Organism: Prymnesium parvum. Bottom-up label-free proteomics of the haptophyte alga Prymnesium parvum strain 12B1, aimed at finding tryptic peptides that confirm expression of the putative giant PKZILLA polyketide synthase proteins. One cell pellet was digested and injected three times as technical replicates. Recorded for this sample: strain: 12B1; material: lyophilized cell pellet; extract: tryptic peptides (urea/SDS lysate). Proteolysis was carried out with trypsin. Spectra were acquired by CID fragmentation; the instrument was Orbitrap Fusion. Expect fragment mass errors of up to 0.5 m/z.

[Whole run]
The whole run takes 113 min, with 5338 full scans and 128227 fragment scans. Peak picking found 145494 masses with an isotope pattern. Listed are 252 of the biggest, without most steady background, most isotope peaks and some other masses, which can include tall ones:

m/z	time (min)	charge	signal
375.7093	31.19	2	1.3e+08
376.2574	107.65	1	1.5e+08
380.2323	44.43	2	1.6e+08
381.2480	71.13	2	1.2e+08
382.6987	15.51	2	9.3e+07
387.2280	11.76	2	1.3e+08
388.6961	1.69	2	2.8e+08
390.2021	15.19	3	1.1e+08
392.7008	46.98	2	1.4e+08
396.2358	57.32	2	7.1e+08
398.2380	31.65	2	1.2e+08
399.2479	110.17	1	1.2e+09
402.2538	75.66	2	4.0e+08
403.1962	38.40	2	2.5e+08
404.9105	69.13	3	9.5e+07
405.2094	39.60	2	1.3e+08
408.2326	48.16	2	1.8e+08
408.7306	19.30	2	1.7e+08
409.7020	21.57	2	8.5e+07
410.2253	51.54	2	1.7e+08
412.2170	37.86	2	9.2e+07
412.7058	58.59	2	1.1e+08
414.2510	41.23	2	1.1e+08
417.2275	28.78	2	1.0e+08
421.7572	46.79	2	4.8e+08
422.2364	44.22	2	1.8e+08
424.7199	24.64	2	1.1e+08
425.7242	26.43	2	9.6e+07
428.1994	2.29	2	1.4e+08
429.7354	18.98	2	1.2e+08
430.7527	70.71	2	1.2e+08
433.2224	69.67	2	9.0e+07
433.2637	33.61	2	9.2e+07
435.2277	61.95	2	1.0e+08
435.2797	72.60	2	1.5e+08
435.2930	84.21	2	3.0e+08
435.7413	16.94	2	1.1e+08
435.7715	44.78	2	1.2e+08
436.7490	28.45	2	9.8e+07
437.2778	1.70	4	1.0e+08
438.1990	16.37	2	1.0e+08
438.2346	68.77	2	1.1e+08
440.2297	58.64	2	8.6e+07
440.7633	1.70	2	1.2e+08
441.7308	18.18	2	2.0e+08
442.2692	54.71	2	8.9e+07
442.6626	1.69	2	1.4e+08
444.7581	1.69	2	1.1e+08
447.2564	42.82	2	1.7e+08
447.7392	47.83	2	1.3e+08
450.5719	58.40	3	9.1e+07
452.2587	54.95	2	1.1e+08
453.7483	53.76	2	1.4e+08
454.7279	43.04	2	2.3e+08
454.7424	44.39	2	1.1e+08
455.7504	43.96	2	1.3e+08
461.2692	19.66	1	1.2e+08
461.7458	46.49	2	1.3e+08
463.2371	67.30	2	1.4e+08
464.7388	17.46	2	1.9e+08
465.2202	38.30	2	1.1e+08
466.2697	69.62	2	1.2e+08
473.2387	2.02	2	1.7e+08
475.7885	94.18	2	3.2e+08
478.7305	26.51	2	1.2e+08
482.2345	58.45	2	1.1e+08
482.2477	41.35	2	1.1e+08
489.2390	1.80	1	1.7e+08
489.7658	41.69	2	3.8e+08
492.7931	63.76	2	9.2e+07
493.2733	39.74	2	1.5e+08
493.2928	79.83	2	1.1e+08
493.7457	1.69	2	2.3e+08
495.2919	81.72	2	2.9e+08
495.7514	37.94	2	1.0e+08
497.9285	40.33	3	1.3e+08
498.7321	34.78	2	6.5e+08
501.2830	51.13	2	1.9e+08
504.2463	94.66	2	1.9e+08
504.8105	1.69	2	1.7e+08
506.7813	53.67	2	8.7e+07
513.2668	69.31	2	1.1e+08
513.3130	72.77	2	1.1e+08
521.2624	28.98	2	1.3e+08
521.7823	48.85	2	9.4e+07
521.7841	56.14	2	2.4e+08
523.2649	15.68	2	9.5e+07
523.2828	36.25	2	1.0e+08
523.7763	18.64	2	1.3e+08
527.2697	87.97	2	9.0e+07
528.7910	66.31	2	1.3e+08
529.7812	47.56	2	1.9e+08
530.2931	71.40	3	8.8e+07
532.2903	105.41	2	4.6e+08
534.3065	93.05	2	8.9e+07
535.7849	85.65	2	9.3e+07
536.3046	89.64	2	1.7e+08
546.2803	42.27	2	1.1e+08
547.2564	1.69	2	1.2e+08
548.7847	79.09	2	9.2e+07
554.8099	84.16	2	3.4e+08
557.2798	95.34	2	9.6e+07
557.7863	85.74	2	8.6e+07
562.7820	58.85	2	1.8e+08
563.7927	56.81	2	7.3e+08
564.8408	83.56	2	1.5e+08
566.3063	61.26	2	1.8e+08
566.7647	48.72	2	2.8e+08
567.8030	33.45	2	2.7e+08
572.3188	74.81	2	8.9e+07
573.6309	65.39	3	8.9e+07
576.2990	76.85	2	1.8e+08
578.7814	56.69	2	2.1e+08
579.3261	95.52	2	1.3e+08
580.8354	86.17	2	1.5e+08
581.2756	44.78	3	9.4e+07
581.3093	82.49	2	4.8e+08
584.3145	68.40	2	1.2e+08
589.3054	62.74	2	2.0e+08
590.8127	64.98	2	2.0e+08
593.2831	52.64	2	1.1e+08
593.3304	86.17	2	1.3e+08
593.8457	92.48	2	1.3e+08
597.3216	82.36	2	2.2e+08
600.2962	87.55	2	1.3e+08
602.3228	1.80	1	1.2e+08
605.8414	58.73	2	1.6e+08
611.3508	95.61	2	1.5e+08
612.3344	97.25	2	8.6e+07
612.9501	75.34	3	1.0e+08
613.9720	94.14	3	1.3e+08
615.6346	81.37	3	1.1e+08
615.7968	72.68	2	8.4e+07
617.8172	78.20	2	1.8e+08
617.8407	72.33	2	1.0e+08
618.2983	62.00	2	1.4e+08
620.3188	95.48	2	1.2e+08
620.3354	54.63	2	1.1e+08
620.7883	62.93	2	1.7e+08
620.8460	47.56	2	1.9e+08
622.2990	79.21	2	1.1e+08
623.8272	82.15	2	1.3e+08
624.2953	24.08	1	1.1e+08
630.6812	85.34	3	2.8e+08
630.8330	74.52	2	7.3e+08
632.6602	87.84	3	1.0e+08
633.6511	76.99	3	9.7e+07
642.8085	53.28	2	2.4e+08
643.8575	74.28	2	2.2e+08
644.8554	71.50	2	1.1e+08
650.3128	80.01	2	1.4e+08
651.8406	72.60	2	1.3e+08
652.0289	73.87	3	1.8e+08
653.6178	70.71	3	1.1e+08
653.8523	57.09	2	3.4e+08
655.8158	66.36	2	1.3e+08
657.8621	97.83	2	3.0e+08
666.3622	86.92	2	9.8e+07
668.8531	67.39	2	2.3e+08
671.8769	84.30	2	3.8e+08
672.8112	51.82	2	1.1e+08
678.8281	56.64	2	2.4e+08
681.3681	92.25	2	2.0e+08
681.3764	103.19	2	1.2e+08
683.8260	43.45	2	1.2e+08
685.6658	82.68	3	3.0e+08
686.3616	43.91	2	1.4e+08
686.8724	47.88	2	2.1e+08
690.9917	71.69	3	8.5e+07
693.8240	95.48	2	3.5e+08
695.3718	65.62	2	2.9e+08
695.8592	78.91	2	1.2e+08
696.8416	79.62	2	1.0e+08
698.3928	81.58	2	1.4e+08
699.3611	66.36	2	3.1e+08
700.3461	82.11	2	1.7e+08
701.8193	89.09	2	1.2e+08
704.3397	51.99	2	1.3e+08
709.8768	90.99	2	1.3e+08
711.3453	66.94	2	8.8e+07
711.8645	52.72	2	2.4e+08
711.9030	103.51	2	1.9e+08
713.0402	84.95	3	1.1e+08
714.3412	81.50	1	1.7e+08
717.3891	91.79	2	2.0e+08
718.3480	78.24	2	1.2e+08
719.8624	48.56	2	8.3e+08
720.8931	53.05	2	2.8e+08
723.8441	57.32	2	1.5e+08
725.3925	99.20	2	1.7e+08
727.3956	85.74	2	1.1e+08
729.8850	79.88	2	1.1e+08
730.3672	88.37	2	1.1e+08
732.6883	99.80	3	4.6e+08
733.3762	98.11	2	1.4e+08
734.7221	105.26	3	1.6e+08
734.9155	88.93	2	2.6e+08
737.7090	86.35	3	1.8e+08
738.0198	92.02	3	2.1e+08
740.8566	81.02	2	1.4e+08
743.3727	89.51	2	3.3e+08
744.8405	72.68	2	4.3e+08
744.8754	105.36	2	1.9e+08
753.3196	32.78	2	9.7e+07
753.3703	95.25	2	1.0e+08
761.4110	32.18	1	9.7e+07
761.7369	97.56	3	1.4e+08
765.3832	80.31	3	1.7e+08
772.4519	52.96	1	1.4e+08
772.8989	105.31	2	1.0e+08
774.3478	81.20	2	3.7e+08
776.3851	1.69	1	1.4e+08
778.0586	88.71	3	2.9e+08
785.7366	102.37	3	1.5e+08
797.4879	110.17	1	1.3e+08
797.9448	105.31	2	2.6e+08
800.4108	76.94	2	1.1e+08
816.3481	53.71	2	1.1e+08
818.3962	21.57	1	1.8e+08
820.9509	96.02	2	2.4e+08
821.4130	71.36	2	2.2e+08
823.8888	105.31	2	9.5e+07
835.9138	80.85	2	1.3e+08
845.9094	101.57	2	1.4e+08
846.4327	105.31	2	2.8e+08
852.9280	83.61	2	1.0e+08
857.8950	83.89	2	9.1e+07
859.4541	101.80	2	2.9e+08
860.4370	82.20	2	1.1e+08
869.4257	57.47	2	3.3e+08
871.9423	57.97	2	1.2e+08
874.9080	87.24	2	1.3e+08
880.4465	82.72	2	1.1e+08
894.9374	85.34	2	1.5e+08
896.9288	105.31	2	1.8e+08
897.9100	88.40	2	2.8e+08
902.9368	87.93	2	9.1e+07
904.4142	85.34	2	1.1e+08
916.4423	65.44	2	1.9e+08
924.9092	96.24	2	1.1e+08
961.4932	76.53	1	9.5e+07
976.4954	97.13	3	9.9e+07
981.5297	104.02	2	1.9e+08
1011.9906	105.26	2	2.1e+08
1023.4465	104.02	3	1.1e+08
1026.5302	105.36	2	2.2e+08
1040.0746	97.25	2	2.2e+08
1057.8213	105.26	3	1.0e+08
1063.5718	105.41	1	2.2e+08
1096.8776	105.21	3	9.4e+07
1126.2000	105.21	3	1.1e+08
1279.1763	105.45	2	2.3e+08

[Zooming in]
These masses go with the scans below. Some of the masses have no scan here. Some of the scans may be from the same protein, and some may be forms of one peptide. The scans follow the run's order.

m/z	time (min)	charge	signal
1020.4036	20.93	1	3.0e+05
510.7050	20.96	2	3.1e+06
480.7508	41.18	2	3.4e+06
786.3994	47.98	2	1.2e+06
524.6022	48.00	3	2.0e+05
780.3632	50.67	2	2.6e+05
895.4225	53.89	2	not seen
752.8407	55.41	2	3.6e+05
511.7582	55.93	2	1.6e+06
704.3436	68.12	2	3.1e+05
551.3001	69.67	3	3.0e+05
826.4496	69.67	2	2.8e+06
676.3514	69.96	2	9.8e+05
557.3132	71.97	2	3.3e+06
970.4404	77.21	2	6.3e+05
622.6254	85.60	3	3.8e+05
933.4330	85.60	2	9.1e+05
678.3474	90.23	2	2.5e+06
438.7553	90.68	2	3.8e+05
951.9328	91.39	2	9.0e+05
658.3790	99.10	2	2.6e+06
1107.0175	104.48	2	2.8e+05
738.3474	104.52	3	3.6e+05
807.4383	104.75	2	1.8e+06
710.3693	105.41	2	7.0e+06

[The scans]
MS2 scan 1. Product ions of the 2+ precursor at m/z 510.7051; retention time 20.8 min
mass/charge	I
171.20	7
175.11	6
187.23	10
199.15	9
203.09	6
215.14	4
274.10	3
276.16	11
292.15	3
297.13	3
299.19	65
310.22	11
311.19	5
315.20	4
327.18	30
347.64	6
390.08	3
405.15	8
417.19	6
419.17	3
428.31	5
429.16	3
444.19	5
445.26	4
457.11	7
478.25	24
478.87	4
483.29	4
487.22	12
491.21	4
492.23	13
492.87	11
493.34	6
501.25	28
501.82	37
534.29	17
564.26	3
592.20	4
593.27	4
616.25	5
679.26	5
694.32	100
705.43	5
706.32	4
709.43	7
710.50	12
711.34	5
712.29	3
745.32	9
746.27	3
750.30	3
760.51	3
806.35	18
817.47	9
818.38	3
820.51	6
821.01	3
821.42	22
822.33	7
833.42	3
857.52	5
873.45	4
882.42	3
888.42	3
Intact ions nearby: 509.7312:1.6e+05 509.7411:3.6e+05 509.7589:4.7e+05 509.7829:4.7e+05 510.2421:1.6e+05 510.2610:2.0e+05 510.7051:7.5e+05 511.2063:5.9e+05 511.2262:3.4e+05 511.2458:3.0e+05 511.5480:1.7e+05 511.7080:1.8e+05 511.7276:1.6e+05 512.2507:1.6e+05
Best candidate: YYC(cam)EETR
Probability: 99%
Source protein: Uncharacterized protein (AB1Y20_021938, A0AB34JHC7)
Peaks accounted for:
175.11 y1
276.16 y2
405.15 y3
534.29 y4
694.32 y5
327.18 b2
487.22 b3
616.25 b4
745.32 b5
299.19 a2
501.82 precursor-H2O^2
746.27 b5+i

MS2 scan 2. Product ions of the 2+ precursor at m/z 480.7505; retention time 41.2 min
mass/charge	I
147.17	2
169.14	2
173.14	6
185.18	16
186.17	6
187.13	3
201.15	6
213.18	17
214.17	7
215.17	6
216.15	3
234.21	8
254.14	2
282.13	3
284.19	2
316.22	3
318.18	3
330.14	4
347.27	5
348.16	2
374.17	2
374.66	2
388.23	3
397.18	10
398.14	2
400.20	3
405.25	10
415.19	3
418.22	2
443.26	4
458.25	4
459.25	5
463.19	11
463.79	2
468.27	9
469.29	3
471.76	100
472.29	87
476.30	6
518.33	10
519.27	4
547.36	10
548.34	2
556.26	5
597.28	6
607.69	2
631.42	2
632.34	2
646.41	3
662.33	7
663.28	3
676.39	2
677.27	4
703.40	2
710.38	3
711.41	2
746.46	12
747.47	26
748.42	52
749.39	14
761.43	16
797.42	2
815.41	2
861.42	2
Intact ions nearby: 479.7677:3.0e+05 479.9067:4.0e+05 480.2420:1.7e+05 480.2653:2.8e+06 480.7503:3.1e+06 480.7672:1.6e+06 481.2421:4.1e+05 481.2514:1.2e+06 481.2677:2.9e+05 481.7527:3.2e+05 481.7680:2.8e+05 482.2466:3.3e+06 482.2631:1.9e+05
Best candidate: VDDILSGNK
Probability: 99%
Source protein: monogalactosyldiacylglycerol synthase (AB1Y20_007868, A0AB34IUY2)
Peaks accounted for:
147.17 y1
318.18 y3
405.25 y4
518.33 y5
631.42 y6
746.46 y7
861.42 y8
330.14 b3
443.26 b4
556.26 b5
388.23 y4-NH3
797.42 b8-NH3
471.76 precursor-H2O^2
519.27 y5+i

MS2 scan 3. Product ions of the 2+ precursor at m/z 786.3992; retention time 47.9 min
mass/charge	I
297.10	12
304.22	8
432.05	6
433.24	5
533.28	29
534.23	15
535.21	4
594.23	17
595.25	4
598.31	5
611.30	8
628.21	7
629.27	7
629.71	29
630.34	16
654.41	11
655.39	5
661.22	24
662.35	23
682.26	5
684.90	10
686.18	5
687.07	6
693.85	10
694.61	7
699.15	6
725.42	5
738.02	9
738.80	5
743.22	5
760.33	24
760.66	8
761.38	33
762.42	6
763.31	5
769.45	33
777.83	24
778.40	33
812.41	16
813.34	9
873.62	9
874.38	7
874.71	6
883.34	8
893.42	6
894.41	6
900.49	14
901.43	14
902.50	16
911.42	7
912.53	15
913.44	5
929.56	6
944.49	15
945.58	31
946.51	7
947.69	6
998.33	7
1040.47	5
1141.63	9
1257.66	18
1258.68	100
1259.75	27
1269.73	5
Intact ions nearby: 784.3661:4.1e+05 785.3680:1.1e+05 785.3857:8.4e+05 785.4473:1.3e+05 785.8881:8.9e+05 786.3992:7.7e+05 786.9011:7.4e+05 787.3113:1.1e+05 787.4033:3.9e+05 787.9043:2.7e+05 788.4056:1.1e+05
Best candidate: VSQPSEAIVQTQER
Probability: 99%
Source protein: K Homology domain-containing protein (AB1Y20_010842, A0AB34IPN5)
Peaks accounted for:
304.22 y2
533.28 y4
661.22 y5
760.33 y6
873.62 y7
944.49 y8
1257.66 y11
629.27 y11^2
693.85 y12^2
628.21 b6
812.41 b8
911.42 b9
297.10 b3-H2O
611.30 b6-NH3
682.26 b7-NH3
893.42 b9-H2O
813.34 b8+i

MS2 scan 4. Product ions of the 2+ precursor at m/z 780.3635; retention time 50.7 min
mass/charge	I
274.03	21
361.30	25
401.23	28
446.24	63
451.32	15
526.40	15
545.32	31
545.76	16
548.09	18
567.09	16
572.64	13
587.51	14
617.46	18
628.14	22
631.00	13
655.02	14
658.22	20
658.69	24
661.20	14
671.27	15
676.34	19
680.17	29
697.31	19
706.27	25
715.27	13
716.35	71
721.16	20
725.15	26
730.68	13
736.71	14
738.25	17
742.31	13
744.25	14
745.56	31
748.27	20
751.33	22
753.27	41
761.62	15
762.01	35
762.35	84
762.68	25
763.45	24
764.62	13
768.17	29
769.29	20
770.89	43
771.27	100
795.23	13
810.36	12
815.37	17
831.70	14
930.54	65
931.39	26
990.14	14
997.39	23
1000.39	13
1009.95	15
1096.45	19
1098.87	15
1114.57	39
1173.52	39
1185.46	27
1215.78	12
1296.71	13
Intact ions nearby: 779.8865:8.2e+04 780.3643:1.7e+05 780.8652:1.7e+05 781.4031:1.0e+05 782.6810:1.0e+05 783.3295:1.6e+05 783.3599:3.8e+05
Best candidate: AEGEGGEGGASLVAEAR
Probability: 99%
Source protein: Uncharacterized protein (AB1Y20_006355, A0AB34J312)
Peaks accounted for:
446.24 y4
545.32 y5
658.22 y6
745.56 y7
930.54 y10
1173.52 y13
587.51 y13^2
744.25 b9
815.37 b10
1114.57 b13
1185.46 b14
997.39 b12-H2O
1096.45 b13-H2O
1296.71 b15-H2O
771.27 precursor-H2O^2
931.39 y10+i

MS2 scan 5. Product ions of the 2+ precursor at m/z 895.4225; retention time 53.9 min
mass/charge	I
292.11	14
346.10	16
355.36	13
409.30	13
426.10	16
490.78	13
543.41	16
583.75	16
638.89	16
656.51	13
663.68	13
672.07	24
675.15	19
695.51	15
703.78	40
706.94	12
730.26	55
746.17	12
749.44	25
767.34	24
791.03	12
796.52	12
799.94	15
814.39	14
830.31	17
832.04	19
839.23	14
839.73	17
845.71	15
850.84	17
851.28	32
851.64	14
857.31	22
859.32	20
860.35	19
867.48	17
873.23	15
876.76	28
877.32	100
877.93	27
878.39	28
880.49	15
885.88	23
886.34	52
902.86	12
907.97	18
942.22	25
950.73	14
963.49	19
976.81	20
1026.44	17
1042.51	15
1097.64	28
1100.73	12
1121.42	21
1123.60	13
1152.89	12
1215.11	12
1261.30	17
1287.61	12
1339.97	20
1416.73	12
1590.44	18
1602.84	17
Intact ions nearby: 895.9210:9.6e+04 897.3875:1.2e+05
Best candidate: unknown

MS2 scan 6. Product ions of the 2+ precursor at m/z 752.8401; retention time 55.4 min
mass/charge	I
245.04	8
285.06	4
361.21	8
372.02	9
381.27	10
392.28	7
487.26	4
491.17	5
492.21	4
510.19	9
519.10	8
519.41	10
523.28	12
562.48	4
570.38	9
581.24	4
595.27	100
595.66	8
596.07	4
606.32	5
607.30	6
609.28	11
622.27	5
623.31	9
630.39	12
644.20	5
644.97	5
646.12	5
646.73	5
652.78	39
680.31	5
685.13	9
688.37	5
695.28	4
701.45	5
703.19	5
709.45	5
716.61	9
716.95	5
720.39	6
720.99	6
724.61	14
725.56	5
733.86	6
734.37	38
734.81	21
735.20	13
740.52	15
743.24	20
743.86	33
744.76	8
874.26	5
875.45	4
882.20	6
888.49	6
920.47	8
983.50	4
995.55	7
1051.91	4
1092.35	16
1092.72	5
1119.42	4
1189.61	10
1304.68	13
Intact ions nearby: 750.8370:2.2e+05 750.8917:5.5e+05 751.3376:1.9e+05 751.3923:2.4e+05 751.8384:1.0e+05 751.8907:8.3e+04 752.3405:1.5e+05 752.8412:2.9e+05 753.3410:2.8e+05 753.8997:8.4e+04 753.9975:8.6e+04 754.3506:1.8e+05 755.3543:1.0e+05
Best candidate: VTDPPLDDEMSTGK
Probability: 99%
Source protein: K Homology domain-containing protein (AB1Y20_010842, A0AB34IPN5)
Peaks accounted for:
392.28 y4
523.28 y5
995.55 y9
1092.35 y10
1189.61 y11
1304.68 y12
652.78 y12^2
510.19 b5
623.31 b6
720.39 b7-H2O
595.27 y11^2 or a6
743.86 precursor-H2O^2

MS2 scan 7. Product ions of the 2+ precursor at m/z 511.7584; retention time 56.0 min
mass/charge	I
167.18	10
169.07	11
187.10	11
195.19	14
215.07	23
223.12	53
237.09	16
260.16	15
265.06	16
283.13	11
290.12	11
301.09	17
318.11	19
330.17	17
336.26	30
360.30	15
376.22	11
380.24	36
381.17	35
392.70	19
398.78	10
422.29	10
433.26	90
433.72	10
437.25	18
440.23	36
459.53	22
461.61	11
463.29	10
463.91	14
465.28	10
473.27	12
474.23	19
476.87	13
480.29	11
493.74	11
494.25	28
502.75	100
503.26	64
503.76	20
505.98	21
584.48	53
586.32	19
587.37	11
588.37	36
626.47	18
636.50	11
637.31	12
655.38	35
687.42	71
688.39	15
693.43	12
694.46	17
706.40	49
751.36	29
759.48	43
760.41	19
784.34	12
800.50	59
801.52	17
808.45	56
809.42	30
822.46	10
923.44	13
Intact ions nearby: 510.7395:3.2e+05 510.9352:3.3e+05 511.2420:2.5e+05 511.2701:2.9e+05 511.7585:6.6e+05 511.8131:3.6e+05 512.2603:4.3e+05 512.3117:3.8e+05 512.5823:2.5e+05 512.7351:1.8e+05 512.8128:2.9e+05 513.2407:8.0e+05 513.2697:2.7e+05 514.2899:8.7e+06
Best candidate: VDDGTQFLK
Probability: 99%
Source protein: K Homology domain-containing protein (AB1Y20_010842, A0AB34IPN5)
Peaks accounted for:
260.16 y2
636.50 y5
693.43 y6
808.45 y7
923.44 y8
215.07 b2
330.17 b3
187.10 a2
502.75 precursor-H2O^2
809.42 y7+i

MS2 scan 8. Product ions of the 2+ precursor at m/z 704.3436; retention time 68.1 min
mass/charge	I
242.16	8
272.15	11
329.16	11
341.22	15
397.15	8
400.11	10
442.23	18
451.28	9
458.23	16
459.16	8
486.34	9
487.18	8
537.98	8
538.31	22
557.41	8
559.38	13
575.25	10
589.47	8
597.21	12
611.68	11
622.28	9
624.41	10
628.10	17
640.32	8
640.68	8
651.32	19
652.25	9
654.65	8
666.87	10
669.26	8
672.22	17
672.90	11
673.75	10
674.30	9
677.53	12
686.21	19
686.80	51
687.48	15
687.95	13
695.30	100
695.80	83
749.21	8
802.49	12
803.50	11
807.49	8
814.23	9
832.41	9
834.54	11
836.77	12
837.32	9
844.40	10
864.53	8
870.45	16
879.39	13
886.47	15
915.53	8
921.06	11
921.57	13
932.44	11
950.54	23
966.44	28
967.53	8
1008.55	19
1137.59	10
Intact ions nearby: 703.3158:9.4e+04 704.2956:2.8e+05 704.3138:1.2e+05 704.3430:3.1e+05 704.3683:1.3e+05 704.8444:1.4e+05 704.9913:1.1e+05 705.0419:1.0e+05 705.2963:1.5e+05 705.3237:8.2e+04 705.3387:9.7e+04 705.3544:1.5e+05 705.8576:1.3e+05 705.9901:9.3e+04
Best candidate: GAAAESGGGVLSFER
Probability: 99%
Source protein: Uncharacterized protein (AB1Y20_021866, A0AB34JL06)
Peaks accounted for:
451.28 y3
538.31 y4
651.32 y5
807.49 y7
864.53 y8
921.57 y9
1008.55 y10
1137.59 y11
400.11 b5
870.45 b11
695.30 precursor-H2O^2
652.25 y5+i

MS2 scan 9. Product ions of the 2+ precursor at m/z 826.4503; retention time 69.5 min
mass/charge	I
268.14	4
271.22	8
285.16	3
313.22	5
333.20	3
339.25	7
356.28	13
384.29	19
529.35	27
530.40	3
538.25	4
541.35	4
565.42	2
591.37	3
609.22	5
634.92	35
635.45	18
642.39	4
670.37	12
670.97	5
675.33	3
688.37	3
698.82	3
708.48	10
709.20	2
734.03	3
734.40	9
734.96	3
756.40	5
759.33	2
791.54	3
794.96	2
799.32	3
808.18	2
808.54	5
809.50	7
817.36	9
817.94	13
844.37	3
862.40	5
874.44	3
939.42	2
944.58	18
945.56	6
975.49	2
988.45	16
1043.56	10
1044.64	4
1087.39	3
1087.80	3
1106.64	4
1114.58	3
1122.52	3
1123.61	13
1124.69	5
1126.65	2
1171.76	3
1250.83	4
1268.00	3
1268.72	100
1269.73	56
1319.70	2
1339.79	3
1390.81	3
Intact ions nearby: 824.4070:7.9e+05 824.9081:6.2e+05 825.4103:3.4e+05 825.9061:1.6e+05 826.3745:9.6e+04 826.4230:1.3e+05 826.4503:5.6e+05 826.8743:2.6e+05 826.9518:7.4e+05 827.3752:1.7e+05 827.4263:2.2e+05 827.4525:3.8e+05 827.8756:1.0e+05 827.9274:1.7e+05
Best candidate: LAAGAPGAVTSNLPVADK
Probability: 99%
Source protein: K Homology domain-containing protein (AB1Y20_010842, A0AB34IPN5)
Peaks accounted for:
333.20 y3
529.35 y5
642.39 y6
756.40 y7
944.58 y9
1043.56 y10
1114.58 y11
1171.76 y12
1268.72 y13
634.92 y13^2
1339.79 y14
670.37 y14^2
734.40 y16^2
313.22 b4
384.29 b5
538.25 b7
708.48 b9
809.50 b10
1123.61 b13
1319.70 b15
1390.81 b16
591.37 b8-H2O
791.54 b10-H2O
1106.64 b13-NH3
285.16 a4
356.28 a5
817.36 precursor-H2O^2
530.40 y5+i
945.56 y9+i
1044.64 y10+i
1124.69 b13+i
1269.73 y13+i

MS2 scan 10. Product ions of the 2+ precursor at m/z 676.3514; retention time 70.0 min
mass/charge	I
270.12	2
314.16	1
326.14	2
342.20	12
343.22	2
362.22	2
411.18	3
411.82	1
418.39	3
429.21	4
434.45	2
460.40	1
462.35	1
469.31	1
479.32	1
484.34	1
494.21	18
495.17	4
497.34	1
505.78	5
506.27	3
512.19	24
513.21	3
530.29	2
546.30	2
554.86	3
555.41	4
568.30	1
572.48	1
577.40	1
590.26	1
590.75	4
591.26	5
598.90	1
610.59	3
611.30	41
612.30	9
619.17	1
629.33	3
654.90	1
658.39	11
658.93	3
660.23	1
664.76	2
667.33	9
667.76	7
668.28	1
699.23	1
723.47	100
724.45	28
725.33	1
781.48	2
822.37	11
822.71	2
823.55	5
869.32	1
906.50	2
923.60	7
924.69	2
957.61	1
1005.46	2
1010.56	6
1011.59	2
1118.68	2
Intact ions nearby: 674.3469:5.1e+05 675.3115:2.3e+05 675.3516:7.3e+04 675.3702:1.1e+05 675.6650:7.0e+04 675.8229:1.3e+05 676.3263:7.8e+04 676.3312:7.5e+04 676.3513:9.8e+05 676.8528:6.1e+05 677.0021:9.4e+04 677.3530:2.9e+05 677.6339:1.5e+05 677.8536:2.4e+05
Best candidate: C(pyrocam)VVSTVPAHALSK
Probability: 70%
Source protein: Protoporphyrinogen oxidase (AB1Y20_010338, A0AB34K745), if the peptide is right
Peaks accounted for:
418.39 y4
555.41 y5
723.47 y7
822.37 y8
923.60 y9
1010.56 y10
505.78 y10^2
342.20 b3
429.21 b4
530.29 b5
629.33 b6
1005.46 b10
1118.68 b11
411.18 b4-H2O
512.19 b5-H2O
611.30 b6-H2O
667.33 precursor-H2O^2
612.30 b6-H2O+i
724.45 y7+i
924.69 y9+i
1011.59 y10+i

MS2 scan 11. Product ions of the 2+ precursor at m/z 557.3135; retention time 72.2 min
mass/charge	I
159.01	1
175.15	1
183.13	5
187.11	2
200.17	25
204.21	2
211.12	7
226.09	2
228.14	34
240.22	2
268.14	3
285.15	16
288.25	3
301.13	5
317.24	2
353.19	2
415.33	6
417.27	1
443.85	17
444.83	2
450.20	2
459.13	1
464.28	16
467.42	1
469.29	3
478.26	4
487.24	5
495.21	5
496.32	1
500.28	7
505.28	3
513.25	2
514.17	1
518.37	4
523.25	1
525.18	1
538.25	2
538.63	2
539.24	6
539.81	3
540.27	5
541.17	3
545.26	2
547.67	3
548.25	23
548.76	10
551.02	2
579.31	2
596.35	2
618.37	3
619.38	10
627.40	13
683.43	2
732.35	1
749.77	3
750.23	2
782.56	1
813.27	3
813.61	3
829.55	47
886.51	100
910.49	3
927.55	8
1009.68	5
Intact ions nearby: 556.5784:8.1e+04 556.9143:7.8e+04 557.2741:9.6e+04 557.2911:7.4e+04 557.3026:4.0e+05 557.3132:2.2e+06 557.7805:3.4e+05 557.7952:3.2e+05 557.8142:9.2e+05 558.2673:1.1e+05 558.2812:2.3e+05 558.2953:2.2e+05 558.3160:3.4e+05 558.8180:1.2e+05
Best candidate: NLGPITTELR
Probability: 99%
Source protein: peptide-methionine (S)-S-oxide reductase (AB1Y20_010135, A0AB34K6J6)
Peaks accounted for:
175.15 y1
288.25 y2
518.37 y4
619.38 y5
829.55 y7
415.33 y7^2
886.51 y8
443.85 y8^2
228.14 b2
285.15 b3
495.21 b5
211.12 b2-NH3
268.14 b3-NH3
478.26 b5-NH3
200.17 a2
548.25 precursor-H2O^2
496.32 b5+i

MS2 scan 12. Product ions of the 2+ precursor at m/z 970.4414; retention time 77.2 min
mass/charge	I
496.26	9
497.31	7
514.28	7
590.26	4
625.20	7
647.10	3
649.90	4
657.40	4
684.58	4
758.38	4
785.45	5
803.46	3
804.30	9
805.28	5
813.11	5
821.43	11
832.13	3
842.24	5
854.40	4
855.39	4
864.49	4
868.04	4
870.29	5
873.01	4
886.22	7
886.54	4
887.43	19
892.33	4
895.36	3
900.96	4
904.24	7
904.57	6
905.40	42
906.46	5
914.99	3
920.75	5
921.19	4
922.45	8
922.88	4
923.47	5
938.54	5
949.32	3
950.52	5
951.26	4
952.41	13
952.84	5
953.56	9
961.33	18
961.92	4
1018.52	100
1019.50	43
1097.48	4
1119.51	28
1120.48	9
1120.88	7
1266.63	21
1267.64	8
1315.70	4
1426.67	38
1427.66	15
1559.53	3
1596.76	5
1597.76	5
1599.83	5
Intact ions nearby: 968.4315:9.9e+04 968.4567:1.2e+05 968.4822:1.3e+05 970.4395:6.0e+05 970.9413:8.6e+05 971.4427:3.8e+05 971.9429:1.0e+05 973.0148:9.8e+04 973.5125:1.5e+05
Best candidate: TNQGIC(cam)FTPGPAAEDAYK
Probability: 99%
Source protein: a variant or close relative of Uncharacterized protein (AB1Y20_021938, A0AB34JHC7)
Peaks accounted for:
864.49 y8
1018.52 y10
1119.51 y11
1266.63 y12
1426.67 y13
1596.76 y15
514.28 b5
821.43 b7
922.45 b8
1315.70 b13
657.40 b6-NH3
803.46 b7-H2O
804.30 b7-NH3
905.40 b8-NH3
496.26 y4 or b5-H2O
961.33 precursor-H2O^2
805.28 b7-NH3+i
906.46 b8-NH3+i
1120.48 y11+i
1267.64 y12+i
1597.76 y15+i

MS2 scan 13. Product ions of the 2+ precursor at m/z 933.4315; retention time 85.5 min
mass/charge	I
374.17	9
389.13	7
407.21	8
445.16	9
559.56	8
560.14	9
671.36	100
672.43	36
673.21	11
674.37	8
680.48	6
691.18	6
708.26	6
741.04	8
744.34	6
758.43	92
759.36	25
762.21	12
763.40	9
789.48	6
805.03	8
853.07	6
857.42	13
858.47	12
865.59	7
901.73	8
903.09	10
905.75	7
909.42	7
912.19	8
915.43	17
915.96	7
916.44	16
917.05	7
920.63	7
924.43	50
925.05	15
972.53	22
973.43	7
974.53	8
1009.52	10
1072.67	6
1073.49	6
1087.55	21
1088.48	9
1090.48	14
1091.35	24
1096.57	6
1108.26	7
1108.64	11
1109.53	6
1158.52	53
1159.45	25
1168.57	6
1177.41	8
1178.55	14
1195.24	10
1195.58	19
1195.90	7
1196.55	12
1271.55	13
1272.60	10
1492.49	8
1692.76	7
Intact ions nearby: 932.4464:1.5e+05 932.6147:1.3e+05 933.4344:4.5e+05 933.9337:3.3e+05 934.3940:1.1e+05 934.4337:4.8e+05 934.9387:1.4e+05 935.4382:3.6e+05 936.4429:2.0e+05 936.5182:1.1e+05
Best candidate: QFMSTLADDVSPEAAQR
Probability: 99%
Source protein: K Homology domain-containing protein (AB1Y20_010842, A0AB34IPN5)
Peaks accounted for:
374.17 y3
445.16 y4
671.36 y6
758.43 y7
857.42 y8
972.53 y9
1087.55 y10
1158.52 y11
1271.55 y12
407.21 b3
708.26 b6
1009.52 b9
1108.64 b10
1195.58 b11
389.13 b3-H2O
1090.48 b10-H2O
1178.55 b11-NH3
680.48 a6
924.43 precursor-H2O^2
672.43 y6+i
759.36 y7+i
973.43 y9+i
1088.48 y10+i
1109.53 b10+i
1159.45 y11+i
1272.60 y12+i

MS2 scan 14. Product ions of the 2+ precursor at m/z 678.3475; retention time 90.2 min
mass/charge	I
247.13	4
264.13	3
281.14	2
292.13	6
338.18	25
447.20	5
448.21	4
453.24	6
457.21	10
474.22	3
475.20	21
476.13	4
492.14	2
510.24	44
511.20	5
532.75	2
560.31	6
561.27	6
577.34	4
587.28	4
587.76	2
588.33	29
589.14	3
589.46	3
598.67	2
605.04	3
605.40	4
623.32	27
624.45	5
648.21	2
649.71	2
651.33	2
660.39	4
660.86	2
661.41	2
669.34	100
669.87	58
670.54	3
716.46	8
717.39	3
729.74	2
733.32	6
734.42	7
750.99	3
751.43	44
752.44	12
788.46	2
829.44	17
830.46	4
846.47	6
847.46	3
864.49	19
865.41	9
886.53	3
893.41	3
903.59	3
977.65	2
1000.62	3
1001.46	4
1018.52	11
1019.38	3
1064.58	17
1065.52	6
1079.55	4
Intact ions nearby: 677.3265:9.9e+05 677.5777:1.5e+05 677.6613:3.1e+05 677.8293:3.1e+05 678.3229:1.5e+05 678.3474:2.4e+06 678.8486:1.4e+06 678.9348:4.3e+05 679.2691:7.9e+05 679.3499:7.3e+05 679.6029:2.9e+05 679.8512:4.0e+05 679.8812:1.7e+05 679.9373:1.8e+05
Best candidate: QYSLIQLGDYR
Probability: 99%
Source protein: Uncharacterized protein (AB1Y20_021938, A0AB34JHC7)
Peaks accounted for:
338.18 y2
453.24 y3
510.24 y4
623.32 y5
751.43 y6
864.49 y7
1064.58 y9
532.75 y9^2
292.13 b2
903.59 b8
1018.52 b9
734.42 y6-NH3
474.22 b4-H2O
475.20 b4-NH3
587.28 b5-H2O
588.33 b5-NH3
716.46 b6-NH3
829.44 b7-NH3
886.53 b8-NH3
1001.46 b9-NH3
264.13 a2
577.34 a5
669.34 precursor-H2O^2
476.13 b4-NH3+i
511.20 y4+i
589.14 b5-NH3+i
624.45 y5+i
717.39 b6-NH3+i
752.44 y6+i
830.46 b7-NH3+i
865.41 y7+i
1019.38 b9+i
1065.52 y9+i

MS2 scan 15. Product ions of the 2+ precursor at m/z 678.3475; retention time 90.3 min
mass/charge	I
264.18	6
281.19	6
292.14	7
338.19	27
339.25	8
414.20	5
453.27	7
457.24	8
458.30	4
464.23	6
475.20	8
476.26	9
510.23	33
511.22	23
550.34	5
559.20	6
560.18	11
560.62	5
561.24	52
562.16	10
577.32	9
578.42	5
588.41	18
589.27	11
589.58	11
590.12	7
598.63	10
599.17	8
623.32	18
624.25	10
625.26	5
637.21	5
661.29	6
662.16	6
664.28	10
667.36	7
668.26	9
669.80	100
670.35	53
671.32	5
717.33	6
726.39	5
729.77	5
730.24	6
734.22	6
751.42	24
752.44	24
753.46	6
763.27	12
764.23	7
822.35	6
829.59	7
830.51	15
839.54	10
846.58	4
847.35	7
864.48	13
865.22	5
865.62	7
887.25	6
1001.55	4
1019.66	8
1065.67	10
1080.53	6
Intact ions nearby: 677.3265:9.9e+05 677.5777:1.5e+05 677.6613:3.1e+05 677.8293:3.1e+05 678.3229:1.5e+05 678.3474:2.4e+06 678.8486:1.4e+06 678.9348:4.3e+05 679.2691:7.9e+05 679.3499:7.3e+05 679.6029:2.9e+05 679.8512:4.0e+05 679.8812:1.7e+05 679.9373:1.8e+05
Same precursor as scan 14 and at about the same time. Shared peaks include scan 14's b2, y2, y3, y4, y5, y6 and y7.
Best candidate: QYSLIQLGDYR
Probability: 99%
Source protein: Uncharacterized protein (AB1Y20_021938, A0AB34JHC7)
Peaks accounted for:
338.19 y2
453.27 y3
510.23 y4
623.32 y5
751.42 y6
864.48 y7
292.14 b2
847.35 y7-NH3
475.20 b4-NH3
588.41 b5-NH3
1001.55 b9-NH3
264.18 a2
464.23 a4
577.32 a5

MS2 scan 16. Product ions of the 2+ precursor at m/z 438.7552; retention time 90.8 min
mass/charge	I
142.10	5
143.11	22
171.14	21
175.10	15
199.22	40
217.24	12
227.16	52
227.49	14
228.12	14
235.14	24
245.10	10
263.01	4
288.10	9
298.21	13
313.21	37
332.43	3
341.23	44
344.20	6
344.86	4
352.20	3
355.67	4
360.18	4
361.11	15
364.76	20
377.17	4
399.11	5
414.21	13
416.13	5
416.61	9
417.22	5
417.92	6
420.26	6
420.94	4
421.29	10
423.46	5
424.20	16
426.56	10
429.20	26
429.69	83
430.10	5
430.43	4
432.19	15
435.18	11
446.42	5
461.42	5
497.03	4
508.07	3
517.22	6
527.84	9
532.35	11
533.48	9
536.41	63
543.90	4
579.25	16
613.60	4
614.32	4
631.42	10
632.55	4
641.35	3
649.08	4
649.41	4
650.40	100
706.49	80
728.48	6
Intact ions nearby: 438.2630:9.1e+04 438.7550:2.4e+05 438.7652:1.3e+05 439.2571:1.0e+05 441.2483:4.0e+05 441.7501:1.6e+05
Best candidate: ILAFAWR
Probability: 95%
Source protein: monogalactosyldiacylglycerol synthase (AB1Y20_007868, A0AB34IUY2)
Peaks accounted for:
175.10 y1
361.11 y2
432.19 y3
579.25 y4
650.40 y5
227.16 b2
298.21 b3
344.20 y2-NH3
414.21 y3-H2O
199.22 a2
429.69 precursor-H2O^2

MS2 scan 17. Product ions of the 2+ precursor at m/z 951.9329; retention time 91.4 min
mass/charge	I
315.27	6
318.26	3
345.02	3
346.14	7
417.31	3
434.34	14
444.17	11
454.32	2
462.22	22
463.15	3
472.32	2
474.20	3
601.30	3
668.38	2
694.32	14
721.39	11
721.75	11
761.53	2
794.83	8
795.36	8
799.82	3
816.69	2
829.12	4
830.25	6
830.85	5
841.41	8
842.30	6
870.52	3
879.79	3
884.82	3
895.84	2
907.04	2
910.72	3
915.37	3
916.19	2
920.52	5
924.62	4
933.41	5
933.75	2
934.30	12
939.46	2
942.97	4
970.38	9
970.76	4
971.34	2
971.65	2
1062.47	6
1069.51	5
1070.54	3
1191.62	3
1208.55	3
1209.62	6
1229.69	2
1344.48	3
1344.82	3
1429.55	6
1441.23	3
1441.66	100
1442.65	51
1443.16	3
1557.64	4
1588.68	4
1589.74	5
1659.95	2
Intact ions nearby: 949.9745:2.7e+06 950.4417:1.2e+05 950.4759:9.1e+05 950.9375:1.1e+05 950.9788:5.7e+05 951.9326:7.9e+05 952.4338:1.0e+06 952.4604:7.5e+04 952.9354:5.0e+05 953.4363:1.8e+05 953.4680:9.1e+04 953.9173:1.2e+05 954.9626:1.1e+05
Best candidate: SGVAFPDC(cam)VEFGYQQAK
Probability: 99%
Source protein: Protoporphyrinogen oxidase (AB1Y20_010338, A0AB34K745)
Peaks accounted for:
346.14 y3
474.20 y4
694.32 y6
841.41 y7
970.38 y8
1069.51 y9
1229.69 y10
1441.66 y12
721.39 y12^2
1588.68 y13
794.83 y13^2
315.27 b4
462.22 b5
933.41 b9
1062.47 b10
1209.62 b11
1429.55 b13
1557.64 b14
444.17 b5-H2O
915.37 b9-H2O
1191.62 b11-H2O
434.34 a5
942.97 precursor-H2O^2
463.15 b5+i
842.30 y7+i
916.19 b9-H2O+i
1070.54 y9+i
1442.65 y12+i
1589.74 y13+i

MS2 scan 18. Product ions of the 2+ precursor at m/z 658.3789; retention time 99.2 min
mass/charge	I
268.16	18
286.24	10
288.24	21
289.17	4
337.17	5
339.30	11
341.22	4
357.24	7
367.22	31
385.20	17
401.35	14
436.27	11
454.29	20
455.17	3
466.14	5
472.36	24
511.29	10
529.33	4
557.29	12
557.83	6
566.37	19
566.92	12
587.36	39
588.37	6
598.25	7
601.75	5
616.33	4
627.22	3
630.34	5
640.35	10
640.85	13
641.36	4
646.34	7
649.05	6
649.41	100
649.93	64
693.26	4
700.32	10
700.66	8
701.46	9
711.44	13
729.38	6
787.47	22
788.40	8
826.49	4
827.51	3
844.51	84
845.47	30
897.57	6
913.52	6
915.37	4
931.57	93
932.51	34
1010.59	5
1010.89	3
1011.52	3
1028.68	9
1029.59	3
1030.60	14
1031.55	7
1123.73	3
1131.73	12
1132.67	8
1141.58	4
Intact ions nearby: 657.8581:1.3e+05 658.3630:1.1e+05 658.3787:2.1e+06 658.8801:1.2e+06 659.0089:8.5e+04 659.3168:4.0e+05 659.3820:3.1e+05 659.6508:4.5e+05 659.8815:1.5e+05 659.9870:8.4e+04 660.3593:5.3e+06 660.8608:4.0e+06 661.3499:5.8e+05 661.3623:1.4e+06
Best candidate: IATVSGSLDALLR
Probability: 99%
Source protein: K Homology domain-containing protein (AB1Y20_010842, A0AB34IPN5)
Peaks accounted for:
288.24 y2
401.35 y3
587.36 y5
700.32 y6
787.47 y7
844.51 y8
931.57 y9
1030.60 y10
1131.73 y11
566.37 y11^2
286.24 b3
385.20 b4
529.33 b6
616.33 b7
729.38 b8
915.37 b10
1028.68 b11
1141.58 b12
913.52 y9-H2O
268.16 b3-H2O
367.22 b4-H2O
454.29 b5-H2O
511.29 b6-H2O
598.25 b7-H2O
711.44 b8-H2O
897.57 b10-H2O
1010.59 b11-H2O
1123.73 b12-H2O
357.24 a4
472.36 y4 or b5
649.41 precursor-H2O^2
455.17 b5-H2O+i
788.40 y7+i
845.47 y8+i
932.51 y9+i
1029.59 b11+i
1031.55 y10+i
1132.67 y11+i

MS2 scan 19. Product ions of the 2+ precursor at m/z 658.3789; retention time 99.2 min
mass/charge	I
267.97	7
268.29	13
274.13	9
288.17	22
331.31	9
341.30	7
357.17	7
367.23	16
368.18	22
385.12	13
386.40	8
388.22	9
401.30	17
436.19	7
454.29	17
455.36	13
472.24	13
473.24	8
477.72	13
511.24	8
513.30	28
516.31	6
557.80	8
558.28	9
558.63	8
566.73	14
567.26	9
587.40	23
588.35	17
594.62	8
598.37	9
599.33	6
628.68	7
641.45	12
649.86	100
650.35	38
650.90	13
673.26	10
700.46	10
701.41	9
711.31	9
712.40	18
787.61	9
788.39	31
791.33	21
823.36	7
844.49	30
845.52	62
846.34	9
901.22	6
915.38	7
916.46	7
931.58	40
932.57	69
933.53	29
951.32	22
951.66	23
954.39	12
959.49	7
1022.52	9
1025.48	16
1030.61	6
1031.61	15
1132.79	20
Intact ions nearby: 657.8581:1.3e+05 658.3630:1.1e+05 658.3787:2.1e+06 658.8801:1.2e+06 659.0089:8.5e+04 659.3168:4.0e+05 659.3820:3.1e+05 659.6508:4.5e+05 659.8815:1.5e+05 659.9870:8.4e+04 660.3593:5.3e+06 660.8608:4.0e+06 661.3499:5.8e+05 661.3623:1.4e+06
Same precursor as scan 18 and at about the same time. The peaks in common include scan 18's y2, y3, y5, y6, y7, y8, y9 and y10.
Best candidate: IATVSGSLDALLR
Probability: 99%
Source protein: K Homology domain-containing protein (AB1Y20_010842, A0AB34IPN5)
Peaks accounted for:
288.17 y2
401.30 y3
587.40 y5
700.46 y6
787.61 y7
844.49 y8
931.58 y9
1030.61 y10
915.38 b10
268.29 b3-H2O
367.23 b4-H2O
454.29 b5-H2O
511.24 b6-H2O
598.37 b7-H2O
357.17 a4
472.24 b5 or y4
649.86 precursor-H2O^2
650.35 precursor-NH3^2

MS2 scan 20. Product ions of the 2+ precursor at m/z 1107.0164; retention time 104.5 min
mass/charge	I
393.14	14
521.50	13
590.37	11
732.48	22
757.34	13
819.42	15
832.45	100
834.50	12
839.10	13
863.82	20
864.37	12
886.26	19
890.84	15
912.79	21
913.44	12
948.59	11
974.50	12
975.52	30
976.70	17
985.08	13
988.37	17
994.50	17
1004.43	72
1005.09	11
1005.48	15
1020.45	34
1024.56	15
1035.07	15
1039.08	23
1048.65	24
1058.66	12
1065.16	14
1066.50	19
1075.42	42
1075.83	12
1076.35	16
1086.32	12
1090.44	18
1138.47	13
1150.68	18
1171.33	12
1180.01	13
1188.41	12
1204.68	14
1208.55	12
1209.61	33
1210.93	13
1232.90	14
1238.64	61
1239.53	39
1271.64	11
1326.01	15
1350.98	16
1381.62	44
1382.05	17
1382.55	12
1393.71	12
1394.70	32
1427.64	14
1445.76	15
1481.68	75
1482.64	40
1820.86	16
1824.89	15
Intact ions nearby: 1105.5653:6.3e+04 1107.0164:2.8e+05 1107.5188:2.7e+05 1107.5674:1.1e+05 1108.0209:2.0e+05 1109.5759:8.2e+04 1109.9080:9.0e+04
Best candidate: C(cam)IDPFVSGVYAGDPQTLSMR
Probability: 90%
Source protein: Protoporphyrinogen oxidase (AB1Y20_010338, A0AB34K745)
Peaks accounted for:
393.14 y3
832.45 y7
1004.43 y9
1075.42 y10
1238.64 y11
1394.70 y13
1481.68 y14
864.37 y16^2
1824.89 y17
913.44 y17^2
819.42 b7
975.52 b9
1138.47 b10
1209.61 b11
1381.62 b13
1820.86 b17
590.37 y5-NH3
732.48 b6 or y14-H2O^2
976.70 b9+i
1239.53 y11+i
1482.64 y14+i

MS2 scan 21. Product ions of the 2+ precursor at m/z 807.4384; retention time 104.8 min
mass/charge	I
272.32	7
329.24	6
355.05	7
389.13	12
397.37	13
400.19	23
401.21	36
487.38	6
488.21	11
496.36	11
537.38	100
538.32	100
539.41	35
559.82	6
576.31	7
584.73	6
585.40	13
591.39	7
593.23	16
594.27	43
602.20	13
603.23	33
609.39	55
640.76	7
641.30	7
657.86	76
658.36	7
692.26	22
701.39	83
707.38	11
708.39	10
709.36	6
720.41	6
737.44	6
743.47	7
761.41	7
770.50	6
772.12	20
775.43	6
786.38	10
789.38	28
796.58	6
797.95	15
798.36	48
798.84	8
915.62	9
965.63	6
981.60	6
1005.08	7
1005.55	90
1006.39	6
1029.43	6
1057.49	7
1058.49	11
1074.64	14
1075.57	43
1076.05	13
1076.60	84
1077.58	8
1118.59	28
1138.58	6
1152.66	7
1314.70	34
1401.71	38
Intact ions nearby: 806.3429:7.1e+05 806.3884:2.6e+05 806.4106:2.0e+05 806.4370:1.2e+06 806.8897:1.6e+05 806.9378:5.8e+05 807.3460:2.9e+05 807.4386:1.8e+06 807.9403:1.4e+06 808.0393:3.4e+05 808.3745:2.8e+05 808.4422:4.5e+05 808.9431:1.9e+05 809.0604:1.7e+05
Best candidate: VLSPVLPEAAEVFDK
Probability: 85%
Source protein: Protoporphyrinogen oxidase (AB1Y20_010338, A0AB34K745)
Peaks accounted for:
708.39 y6
1005.55 y9
1118.59 y10
559.82 y10^2
1314.70 y12
657.86 y12^2
1401.71 y13
701.39 y13^2
397.37 b4
496.36 b5
609.39 b6
761.41 y7-H2O
591.39 b6-H2O
272.32 a3
798.36 precursor-H2O^2
1006.39 y9+i

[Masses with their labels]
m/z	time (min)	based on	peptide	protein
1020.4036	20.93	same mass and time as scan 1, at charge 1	YYC(cam)EETR	Uncharacterized protein (A0AB34JHC7)
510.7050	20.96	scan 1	YYC(cam)EETR	Uncharacterized protein (A0AB34JHC7)
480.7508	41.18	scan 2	VDDILSGNK	monogalactosyldiacylglycerol synthase (A0AB34IUY2)
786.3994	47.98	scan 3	VSQPSEAIVQTQER	K Homology domain-containing protein (A0AB34IPN5)
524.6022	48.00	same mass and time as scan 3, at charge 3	VSQPSEAIVQTQER	K Homology domain-containing protein (A0AB34IPN5)
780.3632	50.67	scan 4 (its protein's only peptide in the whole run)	AEGEGGEGGASLVAEAR	Uncharacterized protein (A0AB34J312) (rests on one peptide)
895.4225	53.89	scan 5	unknown	-
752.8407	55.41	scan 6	VTDPPLDDEMSTGK	K Homology domain-containing protein (A0AB34IPN5)
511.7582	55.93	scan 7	VDDGTQFLK	K Homology domain-containing protein (A0AB34IPN5)
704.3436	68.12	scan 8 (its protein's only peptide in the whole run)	GAAAESGGGVLSFER	Uncharacterized protein (A0AB34JL06) (rests on one peptide)
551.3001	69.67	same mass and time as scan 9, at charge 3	LAAGAPGAVTSNLPVADK	K Homology domain-containing protein (A0AB34IPN5)
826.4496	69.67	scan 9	LAAGAPGAVTSNLPVADK	K Homology domain-containing protein (A0AB34IPN5)
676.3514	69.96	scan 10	C(pyrocam)VVSTVPAHALSK (uncertain)	Protoporphyrinogen oxidase (A0AB34K745), if the peptide is right
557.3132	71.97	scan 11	NLGPITTELR	peptide-methionine (S)-S-oxide reductase (A0AB34K6J6)
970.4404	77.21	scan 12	TNQGIC(cam)FTPGPAAEDAYK	a variant or close relative of Uncharacterized protein (A0AB34JHC7)
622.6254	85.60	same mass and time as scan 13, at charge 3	QFMSTLADDVSPEAAQR	K Homology domain-containing protein (A0AB34IPN5)
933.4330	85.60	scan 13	QFMSTLADDVSPEAAQR	K Homology domain-containing protein (A0AB34IPN5)
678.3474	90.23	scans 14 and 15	QYSLIQLGDYR	Uncharacterized protein (A0AB34JHC7)
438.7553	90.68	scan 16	ILAFAWR	monogalactosyldiacylglycerol synthase (A0AB34IUY2)
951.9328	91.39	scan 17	SGVAFPDC(cam)VEFGYQQAK	Protoporphyrinogen oxidase (A0AB34K745)
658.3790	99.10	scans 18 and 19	IATVSGSLDALLR	K Homology domain-containing protein (A0AB34IPN5)
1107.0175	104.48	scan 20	C(cam)IDPFVSGVYAGDPQTLSMR	Protoporphyrinogen oxidase (A0AB34K745)
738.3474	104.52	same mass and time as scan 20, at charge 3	C(cam)IDPFVSGVYAGDPQTLSMR	Protoporphyrinogen oxidase (A0AB34K745)
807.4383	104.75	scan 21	VLSPVLPEAAEVFDK	Protoporphyrinogen oxidase (A0AB34K745)
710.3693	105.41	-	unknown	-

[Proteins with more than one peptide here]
- Scans 1, 12, 14 and 15: 3 peptides of Uncharacterized protein (AB1Y20_021938, A0AB34JHC7) or of its close relatives.
- Scans 2 and 16: 2 peptides of monogalactosyldiacylglycerol synthase (AB1Y20_007868, A0AB34IUY2). These scans cover residues 101-107 and 512-520 of its 558 residues.
- Scans 3, 6, 7, 9, 13, 18 and 19: 6 peptides of K Homology domain-containing protein (AB1Y20_010842, A0AB34IPN5). These scans cover residues 13-26, 30-38, 84-96, 153-166, 247-263 and 290-307 of its 445 residues.
- Scans 17, 20 and 21: 3 peptides of Protoporphyrinogen oxidase (AB1Y20_010338, A0AB34K745). These scans cover residues 232-251, 386-400 and 562-578 of its 587 residues. Scan 10 may belong here too.